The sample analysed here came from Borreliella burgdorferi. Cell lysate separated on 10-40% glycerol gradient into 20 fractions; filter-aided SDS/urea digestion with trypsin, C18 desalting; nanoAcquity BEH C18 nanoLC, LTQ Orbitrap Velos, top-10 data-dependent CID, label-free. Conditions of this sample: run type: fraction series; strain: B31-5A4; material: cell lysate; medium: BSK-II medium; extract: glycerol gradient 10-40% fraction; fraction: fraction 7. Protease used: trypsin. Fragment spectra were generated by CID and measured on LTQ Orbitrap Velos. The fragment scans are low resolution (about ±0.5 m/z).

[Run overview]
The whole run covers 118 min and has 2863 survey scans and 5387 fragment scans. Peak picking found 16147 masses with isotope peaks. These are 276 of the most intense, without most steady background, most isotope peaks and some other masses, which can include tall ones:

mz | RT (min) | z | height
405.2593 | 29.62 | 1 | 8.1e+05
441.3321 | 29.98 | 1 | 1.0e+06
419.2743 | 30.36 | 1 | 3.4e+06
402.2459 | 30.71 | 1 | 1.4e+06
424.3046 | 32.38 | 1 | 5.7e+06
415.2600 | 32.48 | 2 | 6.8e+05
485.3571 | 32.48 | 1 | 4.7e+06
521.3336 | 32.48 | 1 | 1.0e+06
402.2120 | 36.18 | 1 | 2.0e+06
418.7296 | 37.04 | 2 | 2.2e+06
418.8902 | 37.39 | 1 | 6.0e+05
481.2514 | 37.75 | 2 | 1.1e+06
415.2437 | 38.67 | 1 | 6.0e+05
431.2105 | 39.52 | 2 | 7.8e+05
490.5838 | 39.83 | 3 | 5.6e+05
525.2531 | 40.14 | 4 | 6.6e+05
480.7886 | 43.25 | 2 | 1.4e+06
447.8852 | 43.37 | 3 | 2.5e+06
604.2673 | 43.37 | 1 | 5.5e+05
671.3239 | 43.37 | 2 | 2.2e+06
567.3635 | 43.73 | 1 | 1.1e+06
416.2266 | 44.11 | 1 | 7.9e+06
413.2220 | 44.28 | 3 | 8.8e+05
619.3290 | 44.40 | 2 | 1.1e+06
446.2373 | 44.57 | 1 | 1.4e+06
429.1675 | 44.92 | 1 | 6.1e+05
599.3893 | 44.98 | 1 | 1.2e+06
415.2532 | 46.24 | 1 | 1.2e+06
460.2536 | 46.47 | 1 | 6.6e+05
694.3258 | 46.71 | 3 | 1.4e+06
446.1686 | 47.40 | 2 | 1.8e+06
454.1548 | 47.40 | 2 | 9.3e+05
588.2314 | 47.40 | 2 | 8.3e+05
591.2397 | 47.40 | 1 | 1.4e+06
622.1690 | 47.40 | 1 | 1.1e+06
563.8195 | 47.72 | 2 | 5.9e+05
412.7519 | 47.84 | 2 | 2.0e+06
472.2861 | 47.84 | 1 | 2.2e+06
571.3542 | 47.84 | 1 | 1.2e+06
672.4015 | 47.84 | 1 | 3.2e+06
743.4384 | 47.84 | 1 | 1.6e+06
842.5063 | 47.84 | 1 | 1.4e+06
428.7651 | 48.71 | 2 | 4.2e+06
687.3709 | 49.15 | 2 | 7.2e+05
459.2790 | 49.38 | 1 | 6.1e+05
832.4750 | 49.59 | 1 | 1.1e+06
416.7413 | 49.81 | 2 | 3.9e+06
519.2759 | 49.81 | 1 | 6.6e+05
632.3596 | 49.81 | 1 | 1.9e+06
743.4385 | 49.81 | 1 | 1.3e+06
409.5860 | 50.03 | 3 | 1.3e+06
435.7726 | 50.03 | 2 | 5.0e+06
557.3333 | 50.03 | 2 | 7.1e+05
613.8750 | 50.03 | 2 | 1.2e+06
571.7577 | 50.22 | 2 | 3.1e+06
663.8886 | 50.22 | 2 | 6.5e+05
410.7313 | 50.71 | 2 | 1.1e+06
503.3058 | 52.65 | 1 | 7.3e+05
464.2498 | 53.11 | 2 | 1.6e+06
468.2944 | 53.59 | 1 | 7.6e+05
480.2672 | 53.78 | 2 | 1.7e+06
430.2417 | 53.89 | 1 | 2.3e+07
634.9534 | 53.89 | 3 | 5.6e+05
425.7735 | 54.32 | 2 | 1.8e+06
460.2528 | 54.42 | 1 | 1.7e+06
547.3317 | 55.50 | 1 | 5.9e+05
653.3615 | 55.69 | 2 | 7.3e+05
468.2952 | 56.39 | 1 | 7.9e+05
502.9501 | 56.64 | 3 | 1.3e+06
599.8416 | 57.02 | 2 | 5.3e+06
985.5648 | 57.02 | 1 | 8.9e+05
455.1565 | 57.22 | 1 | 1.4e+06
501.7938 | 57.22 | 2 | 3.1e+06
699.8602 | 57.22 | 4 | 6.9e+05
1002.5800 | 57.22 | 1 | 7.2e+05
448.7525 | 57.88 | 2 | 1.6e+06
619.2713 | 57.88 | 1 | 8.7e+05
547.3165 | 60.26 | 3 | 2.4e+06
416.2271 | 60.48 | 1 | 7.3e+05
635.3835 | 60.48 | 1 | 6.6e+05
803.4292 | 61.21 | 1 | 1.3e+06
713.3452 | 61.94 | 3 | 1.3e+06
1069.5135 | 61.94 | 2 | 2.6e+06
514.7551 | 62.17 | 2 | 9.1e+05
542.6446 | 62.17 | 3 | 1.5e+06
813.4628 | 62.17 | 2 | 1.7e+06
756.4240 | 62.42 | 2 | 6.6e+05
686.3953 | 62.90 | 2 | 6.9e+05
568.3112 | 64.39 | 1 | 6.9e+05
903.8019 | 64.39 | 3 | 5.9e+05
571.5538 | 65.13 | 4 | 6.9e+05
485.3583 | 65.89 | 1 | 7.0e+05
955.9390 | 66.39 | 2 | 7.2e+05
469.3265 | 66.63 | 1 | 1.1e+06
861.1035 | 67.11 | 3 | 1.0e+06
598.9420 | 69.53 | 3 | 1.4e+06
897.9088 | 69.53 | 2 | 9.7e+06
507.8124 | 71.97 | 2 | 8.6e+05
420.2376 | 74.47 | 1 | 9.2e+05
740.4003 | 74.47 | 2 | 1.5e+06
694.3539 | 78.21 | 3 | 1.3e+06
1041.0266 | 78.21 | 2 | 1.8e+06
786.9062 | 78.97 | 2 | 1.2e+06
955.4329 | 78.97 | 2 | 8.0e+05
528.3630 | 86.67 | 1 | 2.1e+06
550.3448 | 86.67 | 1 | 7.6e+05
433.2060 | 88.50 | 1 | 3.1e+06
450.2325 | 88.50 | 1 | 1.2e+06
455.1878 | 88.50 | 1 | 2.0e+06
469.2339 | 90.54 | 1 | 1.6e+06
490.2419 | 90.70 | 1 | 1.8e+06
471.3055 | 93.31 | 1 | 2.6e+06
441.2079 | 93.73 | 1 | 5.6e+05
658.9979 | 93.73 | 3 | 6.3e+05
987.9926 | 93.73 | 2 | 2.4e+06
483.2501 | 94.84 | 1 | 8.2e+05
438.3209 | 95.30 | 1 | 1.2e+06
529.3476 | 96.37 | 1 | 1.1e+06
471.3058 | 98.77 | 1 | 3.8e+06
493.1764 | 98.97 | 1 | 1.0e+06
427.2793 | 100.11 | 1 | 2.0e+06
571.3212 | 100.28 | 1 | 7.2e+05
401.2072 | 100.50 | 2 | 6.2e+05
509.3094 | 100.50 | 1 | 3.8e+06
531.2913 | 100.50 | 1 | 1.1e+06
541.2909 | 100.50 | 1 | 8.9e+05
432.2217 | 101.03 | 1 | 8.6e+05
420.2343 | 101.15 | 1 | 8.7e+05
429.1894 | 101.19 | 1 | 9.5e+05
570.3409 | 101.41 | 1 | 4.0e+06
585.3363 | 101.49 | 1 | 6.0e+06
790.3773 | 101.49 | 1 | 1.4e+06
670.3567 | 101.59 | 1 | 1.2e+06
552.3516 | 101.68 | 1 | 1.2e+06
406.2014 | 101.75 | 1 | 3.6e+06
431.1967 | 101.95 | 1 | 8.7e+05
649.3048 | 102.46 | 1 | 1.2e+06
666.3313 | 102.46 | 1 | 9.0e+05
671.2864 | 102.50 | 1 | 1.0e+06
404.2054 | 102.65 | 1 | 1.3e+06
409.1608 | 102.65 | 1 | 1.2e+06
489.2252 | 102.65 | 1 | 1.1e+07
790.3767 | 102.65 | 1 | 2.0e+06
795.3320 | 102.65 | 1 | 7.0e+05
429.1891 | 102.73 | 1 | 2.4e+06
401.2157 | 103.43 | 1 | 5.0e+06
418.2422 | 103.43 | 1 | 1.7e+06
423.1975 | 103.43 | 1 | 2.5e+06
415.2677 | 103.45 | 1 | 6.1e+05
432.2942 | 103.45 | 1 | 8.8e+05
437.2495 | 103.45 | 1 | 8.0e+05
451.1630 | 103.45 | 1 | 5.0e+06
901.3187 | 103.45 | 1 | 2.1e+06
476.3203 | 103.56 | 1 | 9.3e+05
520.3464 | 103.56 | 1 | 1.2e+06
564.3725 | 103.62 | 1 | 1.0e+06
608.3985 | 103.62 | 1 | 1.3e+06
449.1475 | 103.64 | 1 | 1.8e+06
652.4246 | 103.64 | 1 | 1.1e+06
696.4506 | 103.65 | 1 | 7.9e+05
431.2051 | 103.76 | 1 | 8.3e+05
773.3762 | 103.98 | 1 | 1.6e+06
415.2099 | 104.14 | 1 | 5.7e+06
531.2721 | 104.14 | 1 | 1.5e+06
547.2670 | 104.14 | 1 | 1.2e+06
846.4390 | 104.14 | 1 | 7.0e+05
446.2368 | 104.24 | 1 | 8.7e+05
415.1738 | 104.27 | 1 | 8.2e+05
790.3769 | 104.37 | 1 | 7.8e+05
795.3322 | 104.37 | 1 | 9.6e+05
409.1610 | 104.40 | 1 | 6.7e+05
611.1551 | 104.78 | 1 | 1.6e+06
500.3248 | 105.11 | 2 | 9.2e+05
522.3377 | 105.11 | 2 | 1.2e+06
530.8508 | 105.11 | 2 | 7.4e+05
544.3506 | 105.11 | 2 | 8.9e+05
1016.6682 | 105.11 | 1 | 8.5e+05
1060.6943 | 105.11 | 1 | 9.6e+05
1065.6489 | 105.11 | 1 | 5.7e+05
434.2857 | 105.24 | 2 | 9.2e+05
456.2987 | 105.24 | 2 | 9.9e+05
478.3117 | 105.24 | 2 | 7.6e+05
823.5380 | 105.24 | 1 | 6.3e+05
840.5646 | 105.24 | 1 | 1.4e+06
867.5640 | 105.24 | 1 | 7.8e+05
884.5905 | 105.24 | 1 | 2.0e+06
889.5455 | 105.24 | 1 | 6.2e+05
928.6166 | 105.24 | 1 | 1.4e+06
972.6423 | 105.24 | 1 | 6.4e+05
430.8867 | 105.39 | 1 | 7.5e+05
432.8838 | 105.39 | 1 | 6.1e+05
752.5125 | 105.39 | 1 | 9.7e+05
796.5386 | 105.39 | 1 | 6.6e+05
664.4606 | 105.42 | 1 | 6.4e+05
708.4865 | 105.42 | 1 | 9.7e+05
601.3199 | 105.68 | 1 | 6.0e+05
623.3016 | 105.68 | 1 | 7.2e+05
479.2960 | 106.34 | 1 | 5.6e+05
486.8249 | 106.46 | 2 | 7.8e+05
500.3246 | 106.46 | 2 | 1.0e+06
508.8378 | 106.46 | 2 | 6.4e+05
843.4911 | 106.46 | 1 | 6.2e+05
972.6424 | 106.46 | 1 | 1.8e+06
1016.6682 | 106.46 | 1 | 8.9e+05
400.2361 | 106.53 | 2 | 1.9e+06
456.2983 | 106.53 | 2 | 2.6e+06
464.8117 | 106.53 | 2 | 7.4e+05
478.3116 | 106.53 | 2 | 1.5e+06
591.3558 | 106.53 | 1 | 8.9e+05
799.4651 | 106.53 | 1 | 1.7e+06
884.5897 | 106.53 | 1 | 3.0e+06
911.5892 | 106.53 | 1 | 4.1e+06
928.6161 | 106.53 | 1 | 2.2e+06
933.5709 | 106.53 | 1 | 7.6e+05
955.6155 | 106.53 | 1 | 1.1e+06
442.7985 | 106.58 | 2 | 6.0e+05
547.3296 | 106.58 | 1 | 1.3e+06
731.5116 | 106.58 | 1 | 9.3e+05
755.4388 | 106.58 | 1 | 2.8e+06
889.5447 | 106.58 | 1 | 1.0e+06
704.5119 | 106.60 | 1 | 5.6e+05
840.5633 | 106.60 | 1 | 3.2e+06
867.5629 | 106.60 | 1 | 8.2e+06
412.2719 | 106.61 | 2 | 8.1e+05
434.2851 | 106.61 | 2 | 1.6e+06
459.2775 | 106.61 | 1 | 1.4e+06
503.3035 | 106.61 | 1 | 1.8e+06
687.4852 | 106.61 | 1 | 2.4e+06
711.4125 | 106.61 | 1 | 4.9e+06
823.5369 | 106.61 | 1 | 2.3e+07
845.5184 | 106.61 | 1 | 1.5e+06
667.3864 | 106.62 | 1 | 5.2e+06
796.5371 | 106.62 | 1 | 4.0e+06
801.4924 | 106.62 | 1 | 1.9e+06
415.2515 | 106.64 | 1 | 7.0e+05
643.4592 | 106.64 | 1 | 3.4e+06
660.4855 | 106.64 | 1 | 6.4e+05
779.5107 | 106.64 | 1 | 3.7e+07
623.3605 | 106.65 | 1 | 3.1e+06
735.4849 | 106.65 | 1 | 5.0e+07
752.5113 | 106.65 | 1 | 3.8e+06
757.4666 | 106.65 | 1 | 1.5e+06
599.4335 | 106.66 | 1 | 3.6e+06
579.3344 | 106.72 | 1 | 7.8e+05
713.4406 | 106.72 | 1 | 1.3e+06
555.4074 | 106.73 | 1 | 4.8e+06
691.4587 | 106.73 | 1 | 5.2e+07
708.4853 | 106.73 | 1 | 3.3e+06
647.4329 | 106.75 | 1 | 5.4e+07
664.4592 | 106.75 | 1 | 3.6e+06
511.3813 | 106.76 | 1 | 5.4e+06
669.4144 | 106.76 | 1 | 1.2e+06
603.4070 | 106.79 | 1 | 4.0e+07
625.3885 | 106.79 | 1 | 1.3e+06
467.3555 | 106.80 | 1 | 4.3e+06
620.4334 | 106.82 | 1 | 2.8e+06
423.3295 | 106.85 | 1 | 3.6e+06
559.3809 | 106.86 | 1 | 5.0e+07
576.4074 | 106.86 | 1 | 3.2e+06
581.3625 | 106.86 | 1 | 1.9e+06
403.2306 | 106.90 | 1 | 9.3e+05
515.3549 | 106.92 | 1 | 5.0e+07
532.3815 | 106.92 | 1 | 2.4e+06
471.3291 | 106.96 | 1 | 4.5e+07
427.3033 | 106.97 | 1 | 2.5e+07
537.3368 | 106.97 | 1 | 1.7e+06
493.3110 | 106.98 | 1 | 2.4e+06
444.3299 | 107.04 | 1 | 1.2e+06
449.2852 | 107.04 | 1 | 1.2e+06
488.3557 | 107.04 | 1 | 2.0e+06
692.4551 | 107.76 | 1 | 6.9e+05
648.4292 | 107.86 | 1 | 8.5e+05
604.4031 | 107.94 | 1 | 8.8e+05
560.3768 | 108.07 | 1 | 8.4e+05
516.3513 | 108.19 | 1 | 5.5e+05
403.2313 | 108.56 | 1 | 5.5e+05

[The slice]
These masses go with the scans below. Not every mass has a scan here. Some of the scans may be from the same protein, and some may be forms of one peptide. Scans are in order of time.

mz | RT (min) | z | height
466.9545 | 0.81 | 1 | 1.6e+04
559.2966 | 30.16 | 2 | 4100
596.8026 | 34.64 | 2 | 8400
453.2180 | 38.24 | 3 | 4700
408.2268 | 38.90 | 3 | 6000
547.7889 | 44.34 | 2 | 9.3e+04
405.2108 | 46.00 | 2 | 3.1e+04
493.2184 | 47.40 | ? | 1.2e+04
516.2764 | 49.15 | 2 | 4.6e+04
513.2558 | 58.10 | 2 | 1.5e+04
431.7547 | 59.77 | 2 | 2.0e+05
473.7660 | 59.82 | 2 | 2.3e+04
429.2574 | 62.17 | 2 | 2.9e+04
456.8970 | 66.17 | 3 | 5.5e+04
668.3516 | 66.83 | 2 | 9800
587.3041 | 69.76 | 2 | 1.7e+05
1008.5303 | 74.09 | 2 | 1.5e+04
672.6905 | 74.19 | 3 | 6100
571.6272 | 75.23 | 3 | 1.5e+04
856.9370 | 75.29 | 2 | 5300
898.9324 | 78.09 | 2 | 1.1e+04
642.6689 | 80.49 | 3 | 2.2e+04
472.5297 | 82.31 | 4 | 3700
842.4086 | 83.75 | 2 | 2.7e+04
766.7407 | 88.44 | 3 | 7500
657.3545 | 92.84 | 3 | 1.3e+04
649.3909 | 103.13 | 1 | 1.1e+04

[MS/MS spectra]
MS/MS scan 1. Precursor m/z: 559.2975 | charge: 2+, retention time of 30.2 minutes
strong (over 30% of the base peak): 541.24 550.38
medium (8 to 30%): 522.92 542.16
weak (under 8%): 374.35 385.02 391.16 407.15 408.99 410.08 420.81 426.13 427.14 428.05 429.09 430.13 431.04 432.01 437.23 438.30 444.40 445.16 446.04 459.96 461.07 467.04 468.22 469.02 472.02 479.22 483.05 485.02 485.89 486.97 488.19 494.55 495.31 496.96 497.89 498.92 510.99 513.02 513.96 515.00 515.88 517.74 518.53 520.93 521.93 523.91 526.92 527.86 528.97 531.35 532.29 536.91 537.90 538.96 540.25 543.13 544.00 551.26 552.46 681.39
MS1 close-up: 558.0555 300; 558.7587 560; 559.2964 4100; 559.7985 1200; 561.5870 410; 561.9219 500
Interpretation: EIGHGHLAQR
Match probability: 0.95
Protein: Polyribonucleotide nucleotidyltransferase (pnp, O51745)
Fragment matches: 550.38 -> precursor-H2O²⁺, 681.39 -> y6

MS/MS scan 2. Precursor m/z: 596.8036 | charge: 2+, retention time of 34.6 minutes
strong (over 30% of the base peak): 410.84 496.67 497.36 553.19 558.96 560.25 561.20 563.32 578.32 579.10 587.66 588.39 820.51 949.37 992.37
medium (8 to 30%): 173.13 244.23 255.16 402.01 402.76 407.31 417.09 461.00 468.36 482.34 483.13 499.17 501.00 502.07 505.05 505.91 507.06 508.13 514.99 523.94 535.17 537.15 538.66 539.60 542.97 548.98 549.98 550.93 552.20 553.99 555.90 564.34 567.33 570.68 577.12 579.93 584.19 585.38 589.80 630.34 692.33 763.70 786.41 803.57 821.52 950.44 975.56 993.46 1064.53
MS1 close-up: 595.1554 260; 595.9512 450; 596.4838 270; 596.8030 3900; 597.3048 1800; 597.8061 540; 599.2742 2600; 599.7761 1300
Interpretation: SLGDQERYPK
Match probability: 0.99
Protein: SIMPL domain-containing protein (BB_K13, O50817)
Fragment matches: 173.13 -> a2, 244.23 -> y2, 407.31 -> y3, 410.84 -> y6²⁺, 468.36 -> y7²⁺, 483.13 -> b5-H2O, 496.67 -> y8²⁺, 501.00 -> b5, 502.07 -> b5+i, 553.19 -> y9²⁺, 563.32 -> y4, 564.34 -> y4+i, 587.66 -> precursor-H2O²⁺, 630.34 -> b6, 692.33 -> y5, 786.41 -> b7, 820.51 -> y6, 821.52 -> y6+i, 949.37 -> b8, 950.44 -> b8+i, 992.37 -> y8, 993.46 -> y8+i

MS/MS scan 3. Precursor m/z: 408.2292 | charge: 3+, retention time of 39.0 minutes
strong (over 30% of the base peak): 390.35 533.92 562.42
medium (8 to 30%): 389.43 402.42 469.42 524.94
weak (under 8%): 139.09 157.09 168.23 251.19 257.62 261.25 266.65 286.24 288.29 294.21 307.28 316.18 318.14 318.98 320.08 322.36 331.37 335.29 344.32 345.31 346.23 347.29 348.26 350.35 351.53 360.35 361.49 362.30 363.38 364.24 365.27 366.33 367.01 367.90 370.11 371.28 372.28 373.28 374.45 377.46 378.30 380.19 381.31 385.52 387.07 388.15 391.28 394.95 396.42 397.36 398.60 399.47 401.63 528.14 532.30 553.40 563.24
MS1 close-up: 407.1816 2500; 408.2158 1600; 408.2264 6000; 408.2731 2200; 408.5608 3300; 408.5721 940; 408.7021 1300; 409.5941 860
Interpretation: VGEIYEGTVKK
Match probability: 0.85
Protein: Polyribonucleotide nucleotidyltransferase (pnp, O51745)
Fragment matches: 157.09 -> b2, 286.24 -> b3, 399.47 -> b4, 402.42 -> precursor-H2O³⁺, 469.42 -> y8²⁺, 524.94 -> y9-H2O²⁺, 532.30 -> y5, 533.92 -> y9²⁺, 562.42 -> b5 or y10²⁺

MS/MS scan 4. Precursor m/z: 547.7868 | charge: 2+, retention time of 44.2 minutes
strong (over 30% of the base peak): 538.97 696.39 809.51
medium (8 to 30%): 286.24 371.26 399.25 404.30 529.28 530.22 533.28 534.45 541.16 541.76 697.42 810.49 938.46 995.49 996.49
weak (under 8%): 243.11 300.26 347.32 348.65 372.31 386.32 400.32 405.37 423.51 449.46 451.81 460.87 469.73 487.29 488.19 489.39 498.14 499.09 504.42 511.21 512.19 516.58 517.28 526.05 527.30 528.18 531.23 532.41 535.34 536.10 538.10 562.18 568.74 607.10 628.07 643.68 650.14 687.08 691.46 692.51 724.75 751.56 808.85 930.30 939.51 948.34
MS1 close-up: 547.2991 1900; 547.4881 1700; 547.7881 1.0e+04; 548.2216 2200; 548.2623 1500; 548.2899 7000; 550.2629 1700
Relative to scan 3, this peptide measures about 128.11 Da lighter. Recurring here: that scan's b3 and b4. Shifted by that mass, divided by the ion's charge: scan 3's y5 to 404.30 (y4 here), y9²⁺ to 469.73 (y8²⁺ here).
Interpretation: VGEIYEGTVK
Match probability: 0.90
Protein: Polyribonucleotide nucleotidyltransferase (pnp, O51745)
Fragment matches: 286.24 -> b3, 347.32 -> y3, 371.26 -> a4, 386.32 -> y4-H2O, 399.25 -> b4, 400.32 -> b4+i, 404.30 -> y4, 469.73 -> y8²⁺, 533.28 -> y5, 534.45 -> y5+i, 538.97 -> precursor-H2O²⁺, 691.46 -> b6, 692.51 -> b6+i, 696.39 -> y6, 697.42 -> y6+i, 809.51 -> y7, 810.49 -> y7+i, 938.46 -> y8, 939.51 -> y8+i, 995.49 -> y9, 996.49 -> y9+i

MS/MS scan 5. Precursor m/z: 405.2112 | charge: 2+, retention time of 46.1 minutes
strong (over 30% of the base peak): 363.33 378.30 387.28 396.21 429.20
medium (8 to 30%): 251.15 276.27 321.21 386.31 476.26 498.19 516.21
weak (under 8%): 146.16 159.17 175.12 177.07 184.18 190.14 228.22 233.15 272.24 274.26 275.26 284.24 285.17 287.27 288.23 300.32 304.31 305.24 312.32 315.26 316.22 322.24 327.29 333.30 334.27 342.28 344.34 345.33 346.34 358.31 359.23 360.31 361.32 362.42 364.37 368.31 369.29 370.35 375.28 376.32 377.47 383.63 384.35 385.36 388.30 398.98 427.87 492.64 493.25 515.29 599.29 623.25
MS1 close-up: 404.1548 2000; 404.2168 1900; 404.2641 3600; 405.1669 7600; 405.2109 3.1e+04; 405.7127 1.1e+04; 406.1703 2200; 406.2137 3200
Interpretation: EGFLSTR
Match probability: 0.98
Protein: Polyribonucleotide nucleotidyltransferase (pnp, O51745)
Fragment matches: 159.17 -> a2, 175.12 -> y1, 276.27 -> y2, 316.22 -> b3-H2O, 363.33 -> y3, 364.37 -> y3+i, 396.21 -> precursor-H2O²⁺, 429.20 -> b4-H2O, 476.26 -> y4, 516.21 -> b5-H2O

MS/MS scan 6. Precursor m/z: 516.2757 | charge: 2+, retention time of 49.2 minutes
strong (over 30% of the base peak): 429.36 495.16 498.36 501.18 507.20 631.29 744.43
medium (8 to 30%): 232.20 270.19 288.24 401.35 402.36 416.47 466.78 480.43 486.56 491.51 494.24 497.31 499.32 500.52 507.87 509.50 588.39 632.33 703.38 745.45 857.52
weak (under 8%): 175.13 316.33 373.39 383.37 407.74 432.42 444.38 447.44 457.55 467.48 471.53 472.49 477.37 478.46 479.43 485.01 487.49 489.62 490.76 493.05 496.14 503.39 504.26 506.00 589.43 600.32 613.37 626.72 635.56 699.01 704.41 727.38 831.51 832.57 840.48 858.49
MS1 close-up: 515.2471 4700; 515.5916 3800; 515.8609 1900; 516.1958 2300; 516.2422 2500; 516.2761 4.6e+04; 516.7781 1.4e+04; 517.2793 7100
Interpretation: SSILNDNIR
Match probability: 0.99
Protein: Polyribonucleotide nucleotidyltransferase (pnp, O51745)
Fragment matches: 270.19 -> b3-H2O, 288.24 -> b3 or y2, 383.37 -> b4-H2O, 401.35 -> b4, 429.36 -> y7²⁺, 497.31 -> b5-H2O, 507.20 -> precursor-H2O²⁺, 631.29 -> y5, 632.33 -> y5+i, 744.43 -> y6, 745.45 -> y6+i, 857.52 -> y7 or b8

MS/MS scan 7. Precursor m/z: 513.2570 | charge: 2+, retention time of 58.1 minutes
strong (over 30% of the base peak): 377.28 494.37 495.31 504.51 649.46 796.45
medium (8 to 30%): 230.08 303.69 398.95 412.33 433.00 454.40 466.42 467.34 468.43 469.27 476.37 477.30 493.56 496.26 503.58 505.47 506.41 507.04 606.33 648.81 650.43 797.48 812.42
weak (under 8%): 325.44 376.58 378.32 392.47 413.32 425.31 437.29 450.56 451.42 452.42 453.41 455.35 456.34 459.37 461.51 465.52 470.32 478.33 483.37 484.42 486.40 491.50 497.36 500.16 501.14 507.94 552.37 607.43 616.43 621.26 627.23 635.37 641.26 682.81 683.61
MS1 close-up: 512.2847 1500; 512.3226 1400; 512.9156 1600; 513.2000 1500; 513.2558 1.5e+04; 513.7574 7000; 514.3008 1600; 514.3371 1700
Interpretation: NDFPYTIR
Match probability: 0.90
Protein: Polyribonucleotide nucleotidyltransferase (pnp, O51745)
Fragment matches: 230.08 -> b2, 377.28 -> b3, 378.32 -> b3+i, 398.95 -> y6²⁺, 504.51 -> precursor-H2O²⁺, 552.37 -> y4, 649.46 -> y5, 650.43 -> y5+i, 796.45 -> y6, 797.48 -> y6+i

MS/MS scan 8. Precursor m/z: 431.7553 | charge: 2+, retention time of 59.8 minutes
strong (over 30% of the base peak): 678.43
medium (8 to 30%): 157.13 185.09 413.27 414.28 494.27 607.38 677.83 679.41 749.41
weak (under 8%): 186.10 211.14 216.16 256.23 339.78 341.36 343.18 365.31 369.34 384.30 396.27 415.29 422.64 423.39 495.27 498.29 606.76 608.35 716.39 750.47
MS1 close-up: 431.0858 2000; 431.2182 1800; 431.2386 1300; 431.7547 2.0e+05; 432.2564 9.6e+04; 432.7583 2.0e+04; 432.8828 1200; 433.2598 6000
Interpretation: LAALEFAK
Match probability: 0.99
Protein: SIMPL domain-containing protein (BB_K13, O50817)
Fragment matches: 157.13 -> a2, 185.09 -> b2, 256.23 -> b3, 341.36 -> a4, 365.31 -> y3, 369.34 -> b4, 422.64 -> precursor-H2O²⁺, 494.27 -> y4, 495.27 -> y4+i, 498.29 -> b5, 607.38 -> y5, 608.35 -> y5+i, 678.43 -> y6, 679.41 -> y6+i, 716.39 -> b7, 749.41 -> y7, 750.47 -> y7+i

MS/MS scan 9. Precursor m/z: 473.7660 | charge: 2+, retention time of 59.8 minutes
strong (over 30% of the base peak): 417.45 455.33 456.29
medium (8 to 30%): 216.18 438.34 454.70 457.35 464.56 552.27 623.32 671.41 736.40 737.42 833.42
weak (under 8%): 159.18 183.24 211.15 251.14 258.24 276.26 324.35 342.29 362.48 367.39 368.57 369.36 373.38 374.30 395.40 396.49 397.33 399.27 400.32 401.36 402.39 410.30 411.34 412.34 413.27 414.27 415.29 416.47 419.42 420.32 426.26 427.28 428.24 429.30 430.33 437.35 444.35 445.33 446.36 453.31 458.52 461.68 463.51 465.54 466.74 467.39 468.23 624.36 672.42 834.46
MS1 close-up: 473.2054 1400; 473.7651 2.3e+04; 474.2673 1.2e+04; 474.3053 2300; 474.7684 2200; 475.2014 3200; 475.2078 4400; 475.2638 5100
Interpretation: LPLAFEEK
Match probability: 0.98
Protein: Polyribonucleotide nucleotidyltransferase (pnp, O51745)
Fragment matches: 183.24 -> a2, 211.15 -> b2, 258.24 -> y2-H2O, 276.26 -> y2, 324.35 -> b3, 395.40 -> b4, 417.45 -> y7²⁺, 464.56 -> precursor-H2O²⁺, 552.27 -> y4, 623.32 -> y5, 624.36 -> y5+i, 671.41 -> b6, 672.42 -> b6+i, 736.40 -> y6, 737.42 -> y6+i, 833.42 -> y7, 834.46 -> y7+i

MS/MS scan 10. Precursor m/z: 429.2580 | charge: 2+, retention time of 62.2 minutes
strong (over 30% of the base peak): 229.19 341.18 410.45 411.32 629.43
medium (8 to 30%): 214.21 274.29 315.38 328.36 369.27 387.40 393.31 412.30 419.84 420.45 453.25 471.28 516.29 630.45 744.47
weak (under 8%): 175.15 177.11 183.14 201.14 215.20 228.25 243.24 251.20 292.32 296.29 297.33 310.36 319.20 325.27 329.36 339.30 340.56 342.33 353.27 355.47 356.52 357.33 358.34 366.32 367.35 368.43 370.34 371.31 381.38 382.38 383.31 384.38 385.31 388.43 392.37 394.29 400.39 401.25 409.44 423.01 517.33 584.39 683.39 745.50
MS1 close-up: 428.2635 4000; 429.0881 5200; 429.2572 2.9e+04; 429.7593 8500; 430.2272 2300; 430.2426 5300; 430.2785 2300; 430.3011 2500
Interpretation: IDLEIVR
Match probability: 0.99
Protein: Polyribonucleotide nucleotidyltransferase (pnp, O51745)
Fragment matches: 175.15 -> y1, 201.14 -> a2, 229.19 -> b2, 274.29 -> y2, 315.38 -> y5²⁺, 369.27 -> y3-H2O, 387.40 -> y3, 388.43 -> y3+i, 420.45 -> precursor-H2O²⁺, 453.25 -> b4-H2O, 471.28 -> b4, 516.29 -> y4, 517.33 -> y4+i, 584.39 -> b5, 629.43 -> y5, 630.45 -> y5+i, 683.39 -> b6, 744.47 -> y6, 745.50 -> y6+i

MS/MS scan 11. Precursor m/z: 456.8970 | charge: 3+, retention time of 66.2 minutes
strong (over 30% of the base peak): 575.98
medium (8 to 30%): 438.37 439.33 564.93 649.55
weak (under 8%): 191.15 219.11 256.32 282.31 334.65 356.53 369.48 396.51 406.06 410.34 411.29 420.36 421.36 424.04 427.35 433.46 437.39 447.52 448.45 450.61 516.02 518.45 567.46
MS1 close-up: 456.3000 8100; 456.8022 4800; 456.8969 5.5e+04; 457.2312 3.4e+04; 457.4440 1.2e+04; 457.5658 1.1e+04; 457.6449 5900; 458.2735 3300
Interpretation: AFDDFEKEIVR
Match probability: 0.90
Protein: Polyribonucleotide nucleotidyltransferase (pnp, O51745)
Fragment matches: 191.15 -> a2, 219.11 -> b2, 256.32 -> y2-H2O, 433.46 -> y10³⁺, 518.45 -> y8²⁺, 575.98 -> y9²⁺, 649.55 -> y10²⁺

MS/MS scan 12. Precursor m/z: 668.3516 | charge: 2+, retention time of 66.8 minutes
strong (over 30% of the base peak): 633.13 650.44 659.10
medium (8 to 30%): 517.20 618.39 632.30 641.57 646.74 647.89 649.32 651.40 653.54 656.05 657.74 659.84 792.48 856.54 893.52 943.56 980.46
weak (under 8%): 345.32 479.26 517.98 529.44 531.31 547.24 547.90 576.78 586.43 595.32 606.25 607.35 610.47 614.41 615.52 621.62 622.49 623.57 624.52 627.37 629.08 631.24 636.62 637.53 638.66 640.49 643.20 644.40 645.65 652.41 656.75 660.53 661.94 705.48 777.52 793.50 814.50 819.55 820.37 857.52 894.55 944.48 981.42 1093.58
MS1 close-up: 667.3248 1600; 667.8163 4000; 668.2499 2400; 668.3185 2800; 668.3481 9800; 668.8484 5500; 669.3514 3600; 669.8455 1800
Interpretation: EILSTSSSWGLR
Match probability: 0.99
Protein: SIMPL domain-containing protein (BB_K13, O50817)
Fragment matches: 345.32 -> y3, 531.31 -> y4, 618.39 -> y5, 659.10 -> precursor-H2O²⁺, 705.48 -> y6, 792.48 -> y7, 793.50 -> y7+i, 893.52 -> y8, 894.55 -> y8+i, 980.46 -> y9, 981.42 -> y9+i, 1093.58 -> y10

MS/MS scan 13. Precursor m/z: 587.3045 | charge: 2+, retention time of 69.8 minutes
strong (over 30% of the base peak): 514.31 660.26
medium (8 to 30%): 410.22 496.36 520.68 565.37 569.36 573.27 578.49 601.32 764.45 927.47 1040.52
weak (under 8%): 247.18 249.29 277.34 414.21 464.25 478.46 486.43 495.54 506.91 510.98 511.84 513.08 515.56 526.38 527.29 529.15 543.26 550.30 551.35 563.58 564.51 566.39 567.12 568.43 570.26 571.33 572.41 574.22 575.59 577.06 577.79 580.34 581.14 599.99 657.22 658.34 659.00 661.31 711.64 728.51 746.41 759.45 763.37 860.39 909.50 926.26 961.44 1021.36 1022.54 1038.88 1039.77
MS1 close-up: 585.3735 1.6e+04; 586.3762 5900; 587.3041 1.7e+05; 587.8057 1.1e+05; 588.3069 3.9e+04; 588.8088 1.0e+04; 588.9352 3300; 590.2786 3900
Interpretation: IVTTVSYYLD
Match probability: 0.99
Protein: SIMPL domain-containing protein (BB_K13, O50817)
Fragment matches: 247.18 -> y2, 410.22 -> y3, 496.36 -> b5-H2O, 514.31 -> b5, 573.27 -> y4, 574.22 -> y4+i, 578.49 -> precursor-H2O²⁺, 601.32 -> b6, 660.26 -> y5, 661.31 -> y5+i, 746.41 -> b7-H2O, 759.45 -> y6, 764.45 -> b7, 860.39 -> y7, 909.50 -> b8-H2O, 927.47 -> b8, 1022.54 -> b9-H2O, 1040.52 -> b9

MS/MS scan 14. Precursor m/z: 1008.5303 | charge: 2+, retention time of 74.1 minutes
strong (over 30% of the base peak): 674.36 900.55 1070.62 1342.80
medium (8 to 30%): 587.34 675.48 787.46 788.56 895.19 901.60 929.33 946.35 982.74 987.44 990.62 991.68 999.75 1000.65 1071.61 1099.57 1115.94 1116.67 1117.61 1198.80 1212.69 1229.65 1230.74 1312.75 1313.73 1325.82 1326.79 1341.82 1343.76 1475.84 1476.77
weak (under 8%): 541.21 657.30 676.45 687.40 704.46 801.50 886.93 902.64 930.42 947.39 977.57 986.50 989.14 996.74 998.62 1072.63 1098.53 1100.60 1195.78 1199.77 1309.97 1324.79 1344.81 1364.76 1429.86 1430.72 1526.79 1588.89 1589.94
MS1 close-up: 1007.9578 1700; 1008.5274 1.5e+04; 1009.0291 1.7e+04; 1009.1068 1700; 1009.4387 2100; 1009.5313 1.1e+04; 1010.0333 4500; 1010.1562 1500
Interpretation: NIAELYNQGILISNSGGPR
Match probability: 0.99
Protein: SIMPL domain-containing protein (BB_K13, O50817)
Fragment matches: 541.21 -> b5, 587.34 -> y6, 657.30 -> y7-NH3, 674.36 -> y7, 675.48 -> y7+i, 687.40 -> b6-NH3, 704.46 -> b6, 787.46 -> y8, 788.56 -> y8+i, 801.50 -> b7-NH3, 895.19 -> y17²⁺, 900.55 -> y9, 901.60 -> y9+i, 986.50 -> b9-NH3, 996.74 -> y10-NH3, 999.75 -> precursor-H2O²⁺, 1070.62 -> y11, 1071.61 -> y11+i, 1098.53 -> b10-H2O, 1099.57 -> b10-NH3, 1100.60 -> b10-NH3+i, 1116.67 -> b10, 1117.61 -> b10+i, 1198.80 -> y12, 1199.77 -> y12+i, 1212.69 -> b11-NH3, 1229.65 -> b11, 1230.74 -> b11+i, 1312.75 -> y13, 1313.73 -> y13+i, 1324.79 -> b12-H2O, 1325.82 -> b12-NH3, 1326.79 -> b12-NH3+i, 1342.80 -> b12, 1343.76 -> b12+i, 1429.86 -> b13, 1430.72 -> b13+i, 1475.84 -> y14, 1476.77 -> y14+i, 1526.79 -> b14-NH3, 1588.89 -> y15, 1589.94 -> y15+i

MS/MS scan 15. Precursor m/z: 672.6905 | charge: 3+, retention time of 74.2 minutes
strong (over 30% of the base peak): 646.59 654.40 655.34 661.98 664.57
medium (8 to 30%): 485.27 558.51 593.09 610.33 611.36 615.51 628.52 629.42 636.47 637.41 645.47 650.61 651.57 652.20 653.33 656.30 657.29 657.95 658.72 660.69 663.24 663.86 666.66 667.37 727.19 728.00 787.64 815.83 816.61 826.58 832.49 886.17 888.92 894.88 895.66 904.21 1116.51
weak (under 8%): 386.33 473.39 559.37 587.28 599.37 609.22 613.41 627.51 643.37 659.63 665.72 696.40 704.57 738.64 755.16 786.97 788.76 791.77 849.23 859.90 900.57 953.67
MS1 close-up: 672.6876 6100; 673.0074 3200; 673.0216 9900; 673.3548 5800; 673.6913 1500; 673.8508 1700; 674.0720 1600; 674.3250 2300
The same neutral mass as scan 14, in a different charge state and at about the same time. Recurring here: that scan's b10, y6, y8, y9 and y17²⁺.
Interpretation: NIAELYNQGILISNSGGPR
Match probability: 0.90
Protein: SIMPL domain-containing protein (BB_K13, O50817)
Fragment matches: 386.33 -> y4, 473.39 -> y5, 587.28 -> y6, 615.51 -> b11²⁺, 738.64 -> y14²⁺, 787.64 -> y8, 815.83 -> b15²⁺, 894.88 -> y17²⁺, 900.57 -> y9, 1116.51 -> b10

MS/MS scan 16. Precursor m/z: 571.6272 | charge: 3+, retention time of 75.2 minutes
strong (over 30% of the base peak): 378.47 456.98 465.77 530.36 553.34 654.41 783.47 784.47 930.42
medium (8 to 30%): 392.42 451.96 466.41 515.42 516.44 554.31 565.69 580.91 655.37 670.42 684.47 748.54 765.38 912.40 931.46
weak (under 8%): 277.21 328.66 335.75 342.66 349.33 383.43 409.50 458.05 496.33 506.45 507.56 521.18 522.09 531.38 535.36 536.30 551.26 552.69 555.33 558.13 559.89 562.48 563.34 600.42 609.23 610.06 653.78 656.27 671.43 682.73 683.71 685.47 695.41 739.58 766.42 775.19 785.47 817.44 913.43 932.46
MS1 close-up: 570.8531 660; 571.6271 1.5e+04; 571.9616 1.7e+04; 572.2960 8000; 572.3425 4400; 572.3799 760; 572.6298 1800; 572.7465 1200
Interpretation: IGRDELVFETGFMAK
Match probability: 0.99
Protein: Polyribonucleotide nucleotidyltransferase (pnp, O51745)
Fragment matches: 349.33 -> y3, 392.42 -> y7²⁺ or b7²⁺, 456.98 -> b8-H2O²⁺ or y8-H2O²⁺, 465.77 -> y8²⁺ or b8²⁺, 496.33 -> y4, 515.42 -> y9²⁺, 530.36 -> b9²⁺, 535.36 -> y5-H2O, 536.30 -> y5-NH3, 553.34 -> y5, 565.69 -> precursor-H2O³⁺, 580.91 -> b10²⁺, 654.41 -> y6, 655.37 -> y6+i, 684.47 -> b6, 685.47 -> b6+i, 748.54 -> b13²⁺, 765.38 -> y7-H2O or b7-H2O, 783.47 -> y7 or b7, 930.42 -> y8, 931.46 -> y8+i

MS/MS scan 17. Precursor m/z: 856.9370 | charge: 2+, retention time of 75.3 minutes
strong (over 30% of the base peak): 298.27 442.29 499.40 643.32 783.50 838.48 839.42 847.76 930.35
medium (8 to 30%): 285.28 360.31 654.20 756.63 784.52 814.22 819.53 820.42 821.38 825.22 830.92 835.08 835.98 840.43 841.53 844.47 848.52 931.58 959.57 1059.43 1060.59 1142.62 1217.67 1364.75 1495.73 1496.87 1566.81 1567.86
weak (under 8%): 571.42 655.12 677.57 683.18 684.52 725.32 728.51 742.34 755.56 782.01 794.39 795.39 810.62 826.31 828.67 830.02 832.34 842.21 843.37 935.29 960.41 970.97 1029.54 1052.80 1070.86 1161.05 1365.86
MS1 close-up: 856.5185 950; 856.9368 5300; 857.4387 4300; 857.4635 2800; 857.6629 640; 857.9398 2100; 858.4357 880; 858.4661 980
Same neutral mass as scan 16, in a different charge state and at about the same time. The peaks in common include scan 16's b6, y6 and y8.
Interpretation: IGRDELVFETGFMAK
Match probability: 0.99
Protein: Polyribonucleotide nucleotidyltransferase (pnp, O51745)
Fragment matches: 442.29 -> b4, 571.42 -> b5, 654.20 -> y6, 655.12 -> y6+i, 684.52 -> b6, 755.56 -> a7, 783.50 -> y7 or b7, 847.76 -> precursor-H2O²⁺, 930.35 -> y8, 1029.54 -> y9, 1059.43 -> b9, 1060.59 -> b9+i, 1142.62 -> y10, 1217.67 -> b11, 1364.75 -> b12, 1365.86 -> b12+i, 1495.73 -> b13, 1496.87 -> b13+i, 1566.81 -> b14, 1567.86 -> b14+i

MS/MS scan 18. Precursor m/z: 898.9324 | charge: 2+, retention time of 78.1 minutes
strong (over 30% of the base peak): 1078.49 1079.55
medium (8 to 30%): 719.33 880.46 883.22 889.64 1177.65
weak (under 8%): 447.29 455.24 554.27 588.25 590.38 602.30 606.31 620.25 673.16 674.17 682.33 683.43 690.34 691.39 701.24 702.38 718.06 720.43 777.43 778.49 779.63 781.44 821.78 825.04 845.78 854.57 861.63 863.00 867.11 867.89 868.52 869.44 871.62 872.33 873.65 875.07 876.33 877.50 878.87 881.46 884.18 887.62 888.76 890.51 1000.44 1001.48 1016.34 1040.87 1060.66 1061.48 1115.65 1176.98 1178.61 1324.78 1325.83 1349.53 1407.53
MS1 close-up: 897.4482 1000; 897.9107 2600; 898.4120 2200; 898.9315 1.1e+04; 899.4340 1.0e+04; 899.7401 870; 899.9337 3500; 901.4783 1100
Interpretation: EDLDFVPLSVEYNEK
Match probability: 0.99
Protein: Polyribonucleotide nucleotidyltransferase (pnp, O51745)
Fragment matches: 455.24 -> b4-H2O, 602.30 -> b5-H2O, 620.25 -> b5, 682.33 -> y5, 683.43 -> y5+i, 691.39 -> a6, 701.24 -> b6-H2O, 702.38 -> b6-H2O+i, 719.33 -> b6, 781.44 -> y6, 868.52 -> y7, 869.44 -> y7+i, 889.64 -> precursor-H2O²⁺, 1078.49 -> y9, 1079.55 -> y9+i, 1177.65 -> y10, 1178.61 -> y10+i, 1324.78 -> y11, 1325.83 -> y11+i

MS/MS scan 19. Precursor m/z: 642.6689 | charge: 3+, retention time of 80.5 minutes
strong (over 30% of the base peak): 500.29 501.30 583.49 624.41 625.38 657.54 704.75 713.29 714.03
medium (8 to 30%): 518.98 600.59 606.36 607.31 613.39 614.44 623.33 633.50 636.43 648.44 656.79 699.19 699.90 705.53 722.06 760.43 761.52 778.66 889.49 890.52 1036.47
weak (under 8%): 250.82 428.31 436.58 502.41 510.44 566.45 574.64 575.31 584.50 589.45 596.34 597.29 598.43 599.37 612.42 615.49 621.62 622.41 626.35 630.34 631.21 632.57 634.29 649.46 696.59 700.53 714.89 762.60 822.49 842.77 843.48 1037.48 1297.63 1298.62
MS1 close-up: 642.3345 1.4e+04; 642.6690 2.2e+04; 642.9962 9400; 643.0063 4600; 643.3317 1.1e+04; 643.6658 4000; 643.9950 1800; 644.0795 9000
Interpretation: IKNANQGYFEFLPIDR with an M+1 precursor
Match probability: 0.50
Could also be: IKN[+0.9840]ANQGYFEFLPIDR (0.30); IKNAN[+0.9840]QGYFEFLPIDR (0.10)
The 1 Da shift has two readings: isotope or deamidation.
Protein: SIMPL domain-containing protein (BB_K13, O50817)
Fragment matches, taking the likeliest candidate: 250.82 -> y4²⁺, 500.29 -> y4, 501.30 -> y4+i, 518.98 -> y8²⁺ or b9²⁺, 583.49 -> b10²⁺, 596.34 -> y5-NH3, 600.59 -> y9²⁺, 613.39 -> y5, 614.44 -> y5+i, 636.43 -> precursor-H2O³⁺, 656.79 -> b11²⁺, 713.29 -> b12²⁺, 760.43 -> y6, 761.52 -> y6+i, 889.49 -> y7 or b8, 1036.47 -> y8 or b9

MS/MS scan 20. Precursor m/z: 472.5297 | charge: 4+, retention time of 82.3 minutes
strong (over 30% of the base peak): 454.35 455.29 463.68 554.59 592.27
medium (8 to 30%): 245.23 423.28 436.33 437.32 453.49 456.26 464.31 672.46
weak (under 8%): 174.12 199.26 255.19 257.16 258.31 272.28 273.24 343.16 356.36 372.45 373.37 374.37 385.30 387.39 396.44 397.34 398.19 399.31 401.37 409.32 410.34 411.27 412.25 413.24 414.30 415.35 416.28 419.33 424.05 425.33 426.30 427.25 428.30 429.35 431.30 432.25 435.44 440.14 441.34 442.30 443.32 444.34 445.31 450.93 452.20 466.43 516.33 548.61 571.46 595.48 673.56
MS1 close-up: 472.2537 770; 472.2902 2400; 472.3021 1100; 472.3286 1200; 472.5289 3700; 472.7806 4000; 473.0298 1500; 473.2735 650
Interpretation: IIDIDKFGKIDLEIVR
Match probability: 0.95
Protein: Polyribonucleotide nucleotidyltransferase (pnp, O51745)
Fragment matches: 423.28 -> b7²⁺, 437.32 -> b4-H2O, 455.29 -> b4, 456.26 -> b4+i, 554.59 -> y14³⁺, 592.27 -> y15³⁺

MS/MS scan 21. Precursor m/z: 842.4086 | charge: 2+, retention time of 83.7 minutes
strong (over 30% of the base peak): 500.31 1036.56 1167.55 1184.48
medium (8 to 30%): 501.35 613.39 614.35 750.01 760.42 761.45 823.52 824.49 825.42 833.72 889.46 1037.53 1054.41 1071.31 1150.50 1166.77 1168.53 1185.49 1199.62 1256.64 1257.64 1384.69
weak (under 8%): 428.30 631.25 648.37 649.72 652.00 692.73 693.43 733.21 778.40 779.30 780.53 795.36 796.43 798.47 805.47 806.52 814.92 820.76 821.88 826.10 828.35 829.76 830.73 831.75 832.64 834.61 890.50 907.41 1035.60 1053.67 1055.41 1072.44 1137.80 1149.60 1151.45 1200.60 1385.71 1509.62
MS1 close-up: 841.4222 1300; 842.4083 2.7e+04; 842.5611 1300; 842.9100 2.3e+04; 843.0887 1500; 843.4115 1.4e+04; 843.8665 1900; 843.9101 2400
Interpretation: NANQGYFEFLPIDR
Match probability: 0.99
Protein: SIMPL domain-containing protein (BB_K13, O50817)
Fragment matches: 428.30 -> b4, 500.31 -> y4, 501.35 -> y4+i, 613.39 -> y5, 614.35 -> y5+i, 631.25 -> b6-NH3, 648.37 -> b6, 750.01 -> y12²⁺, 760.42 -> y6, 761.45 -> y6+i, 778.40 -> b7-NH3, 779.30 -> b7-NH3+i, 795.36 -> b7, 833.72 -> precursor-H2O²⁺, 889.46 -> y7, 890.50 -> y7+i, 907.41 -> b8-NH3, 1036.56 -> y8, 1037.53 -> y8+i, 1054.41 -> b9-NH3, 1055.41 -> b9-NH3+i, 1071.31 -> b9, 1072.44 -> b9+i, 1167.55 -> b10-NH3, 1168.53 -> b10-NH3+i, 1184.48 -> b10, 1185.49 -> b10+i, 1199.62 -> y9, 1200.60 -> y9+i, 1256.64 -> y10, 1257.64 -> y10+i, 1384.69 -> y11, 1385.71 -> y11+i, 1509.62 -> b13

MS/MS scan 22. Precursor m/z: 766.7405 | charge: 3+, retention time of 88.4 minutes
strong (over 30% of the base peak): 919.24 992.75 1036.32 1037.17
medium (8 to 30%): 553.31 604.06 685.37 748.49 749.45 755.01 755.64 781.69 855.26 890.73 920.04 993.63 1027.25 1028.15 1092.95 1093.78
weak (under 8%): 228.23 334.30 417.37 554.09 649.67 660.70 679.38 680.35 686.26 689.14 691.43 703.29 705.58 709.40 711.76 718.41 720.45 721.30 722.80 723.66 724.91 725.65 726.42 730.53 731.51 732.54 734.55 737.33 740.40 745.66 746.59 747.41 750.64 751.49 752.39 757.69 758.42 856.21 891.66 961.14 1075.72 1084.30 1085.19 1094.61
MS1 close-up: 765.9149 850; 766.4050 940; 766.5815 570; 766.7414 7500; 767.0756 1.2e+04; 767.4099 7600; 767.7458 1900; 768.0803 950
Interpretation: INSFGAFIELTPAKEGFLSTR
Match probability: 0.99
Protein: Polyribonucleotide nucleotidyltransferase (pnp, O51745)
Fragment matches: 228.23 -> b2, 553.31 -> y10²⁺, 604.06 -> y11²⁺, 685.37 -> y19-H2O³⁺ or y19-NH3³⁺, 724.91 -> y13²⁺, 737.33 -> b7, 745.66 -> b14²⁺, 781.69 -> y14²⁺, 855.26 -> y15²⁺, 890.73 -> y16²⁺, 919.24 -> y17²⁺, 992.75 -> y18²⁺, 1027.25 -> y19-H2O²⁺, 1036.32 -> y19²⁺, 1092.95 -> y20²⁺

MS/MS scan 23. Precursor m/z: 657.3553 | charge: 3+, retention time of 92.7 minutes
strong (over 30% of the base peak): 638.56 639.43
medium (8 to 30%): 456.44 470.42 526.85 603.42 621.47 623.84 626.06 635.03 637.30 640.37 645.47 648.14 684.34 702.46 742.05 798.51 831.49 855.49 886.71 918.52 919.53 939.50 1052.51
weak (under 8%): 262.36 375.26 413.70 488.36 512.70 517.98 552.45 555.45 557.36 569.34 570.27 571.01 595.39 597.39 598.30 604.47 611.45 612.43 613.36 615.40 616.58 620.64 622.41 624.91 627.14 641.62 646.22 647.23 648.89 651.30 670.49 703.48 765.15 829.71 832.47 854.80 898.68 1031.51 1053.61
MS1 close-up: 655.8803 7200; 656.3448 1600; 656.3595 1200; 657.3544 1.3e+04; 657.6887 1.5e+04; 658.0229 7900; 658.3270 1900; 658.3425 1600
Interpretation: TPNEIRDIISEVDILSR
Match probability: 0.99
Protein: Polyribonucleotide nucleotidyltransferase (pnp, O51745)
Fragment matches: 375.26 -> y3, 413.70 -> b7²⁺, 470.42 -> b8²⁺, 488.36 -> y4, 526.85 -> b9²⁺, 555.45 -> b5, 603.42 -> y5, 604.47 -> y5+i, 621.47 -> y11-H2O²⁺, 623.84 -> y16³⁺, 626.06 -> b11-H2O²⁺, 635.03 -> b11²⁺, 684.34 -> b12²⁺ or y6-H2O, 702.46 -> y6, 703.48 -> y6+i, 742.05 -> b13²⁺, 765.15 -> y13²⁺, 798.51 -> b14²⁺, 829.71 -> y14²⁺, 831.49 -> y7, 832.47 -> y7+i, 886.71 -> y15²⁺, 898.68 -> b16²⁺, 918.52 -> y8, 919.53 -> y8+i, 939.50 -> b8, 1031.51 -> y9, 1052.51 -> b9, 1053.61 -> b9+i

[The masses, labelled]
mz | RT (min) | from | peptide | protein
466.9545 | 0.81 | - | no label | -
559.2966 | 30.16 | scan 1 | EIGHGHLAQR | pnp
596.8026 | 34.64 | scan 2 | SLGDQERYPK | SIMPL domain-containing protein (O50817)
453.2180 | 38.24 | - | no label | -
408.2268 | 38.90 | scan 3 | VGEIYEGTVKK | pnp
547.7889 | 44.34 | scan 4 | VGEIYEGTVK | pnp
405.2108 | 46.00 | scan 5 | EGFLSTR | pnp
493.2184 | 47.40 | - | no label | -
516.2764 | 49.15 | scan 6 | SSILNDNIR | pnp
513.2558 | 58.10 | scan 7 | NDFPYTIR | pnp
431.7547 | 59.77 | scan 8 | LAALEFAK | SIMPL domain-containing protein (O50817)
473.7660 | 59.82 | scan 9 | LPLAFEEK | pnp
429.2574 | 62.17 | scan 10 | IDLEIVR | pnp
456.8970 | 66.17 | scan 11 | AFDDFEKEIVR | pnp
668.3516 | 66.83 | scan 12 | EILSTSSSWGLR | SIMPL domain-containing protein (O50817)
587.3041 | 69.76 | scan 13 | IVTTVSYYLD | SIMPL domain-containing protein (O50817)
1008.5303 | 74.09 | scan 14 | NIAELYNQGILISNSGGPR | SIMPL domain-containing protein (O50817)
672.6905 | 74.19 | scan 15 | NIAELYNQGILISNSGGPR | SIMPL domain-containing protein (O50817)
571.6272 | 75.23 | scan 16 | IGRDELVFETGFMAK | pnp
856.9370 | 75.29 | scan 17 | IGRDELVFETGFMAK | pnp
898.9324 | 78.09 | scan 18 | EDLDFVPLSVEYNEK | pnp
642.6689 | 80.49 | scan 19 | IKNANQGYFEFLPIDR with an M+1 precursor (uncertain) | SIMPL domain-containing protein (O50817)
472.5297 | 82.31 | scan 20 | IIDIDKFGKIDLEIVR | pnp
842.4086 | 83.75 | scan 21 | NANQGYFEFLPIDR | SIMPL domain-containing protein (O50817)
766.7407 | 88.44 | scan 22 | INSFGAFIELTPAKEGFLSTR | pnp
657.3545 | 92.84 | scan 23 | TPNEIRDIISEVDILSR | pnp
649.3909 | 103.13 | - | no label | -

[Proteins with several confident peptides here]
- Scans 1, 3, 4, 5, 6, 7, 9, 10, 11, 16, 17, 18, 20, 22 and 23: 14 peptides of Polyribonucleotide nucleotidyltransferase (pnp, O51745). These scans cover residues 3-17, 44-58, 224-231, 291-310, 315-331, 394-403, 413-420, 615-646 and 697-712 of its 716 residues.
- Scans 2, 8, 12, 13, 14, 15, 19 and 21: 7 peptides of SIMPL domain-containing protein (BB_K13, O50817). These scans cover residues 47-58, 135-153, 176-183, 192-217 and 222-231 of its 231 residues.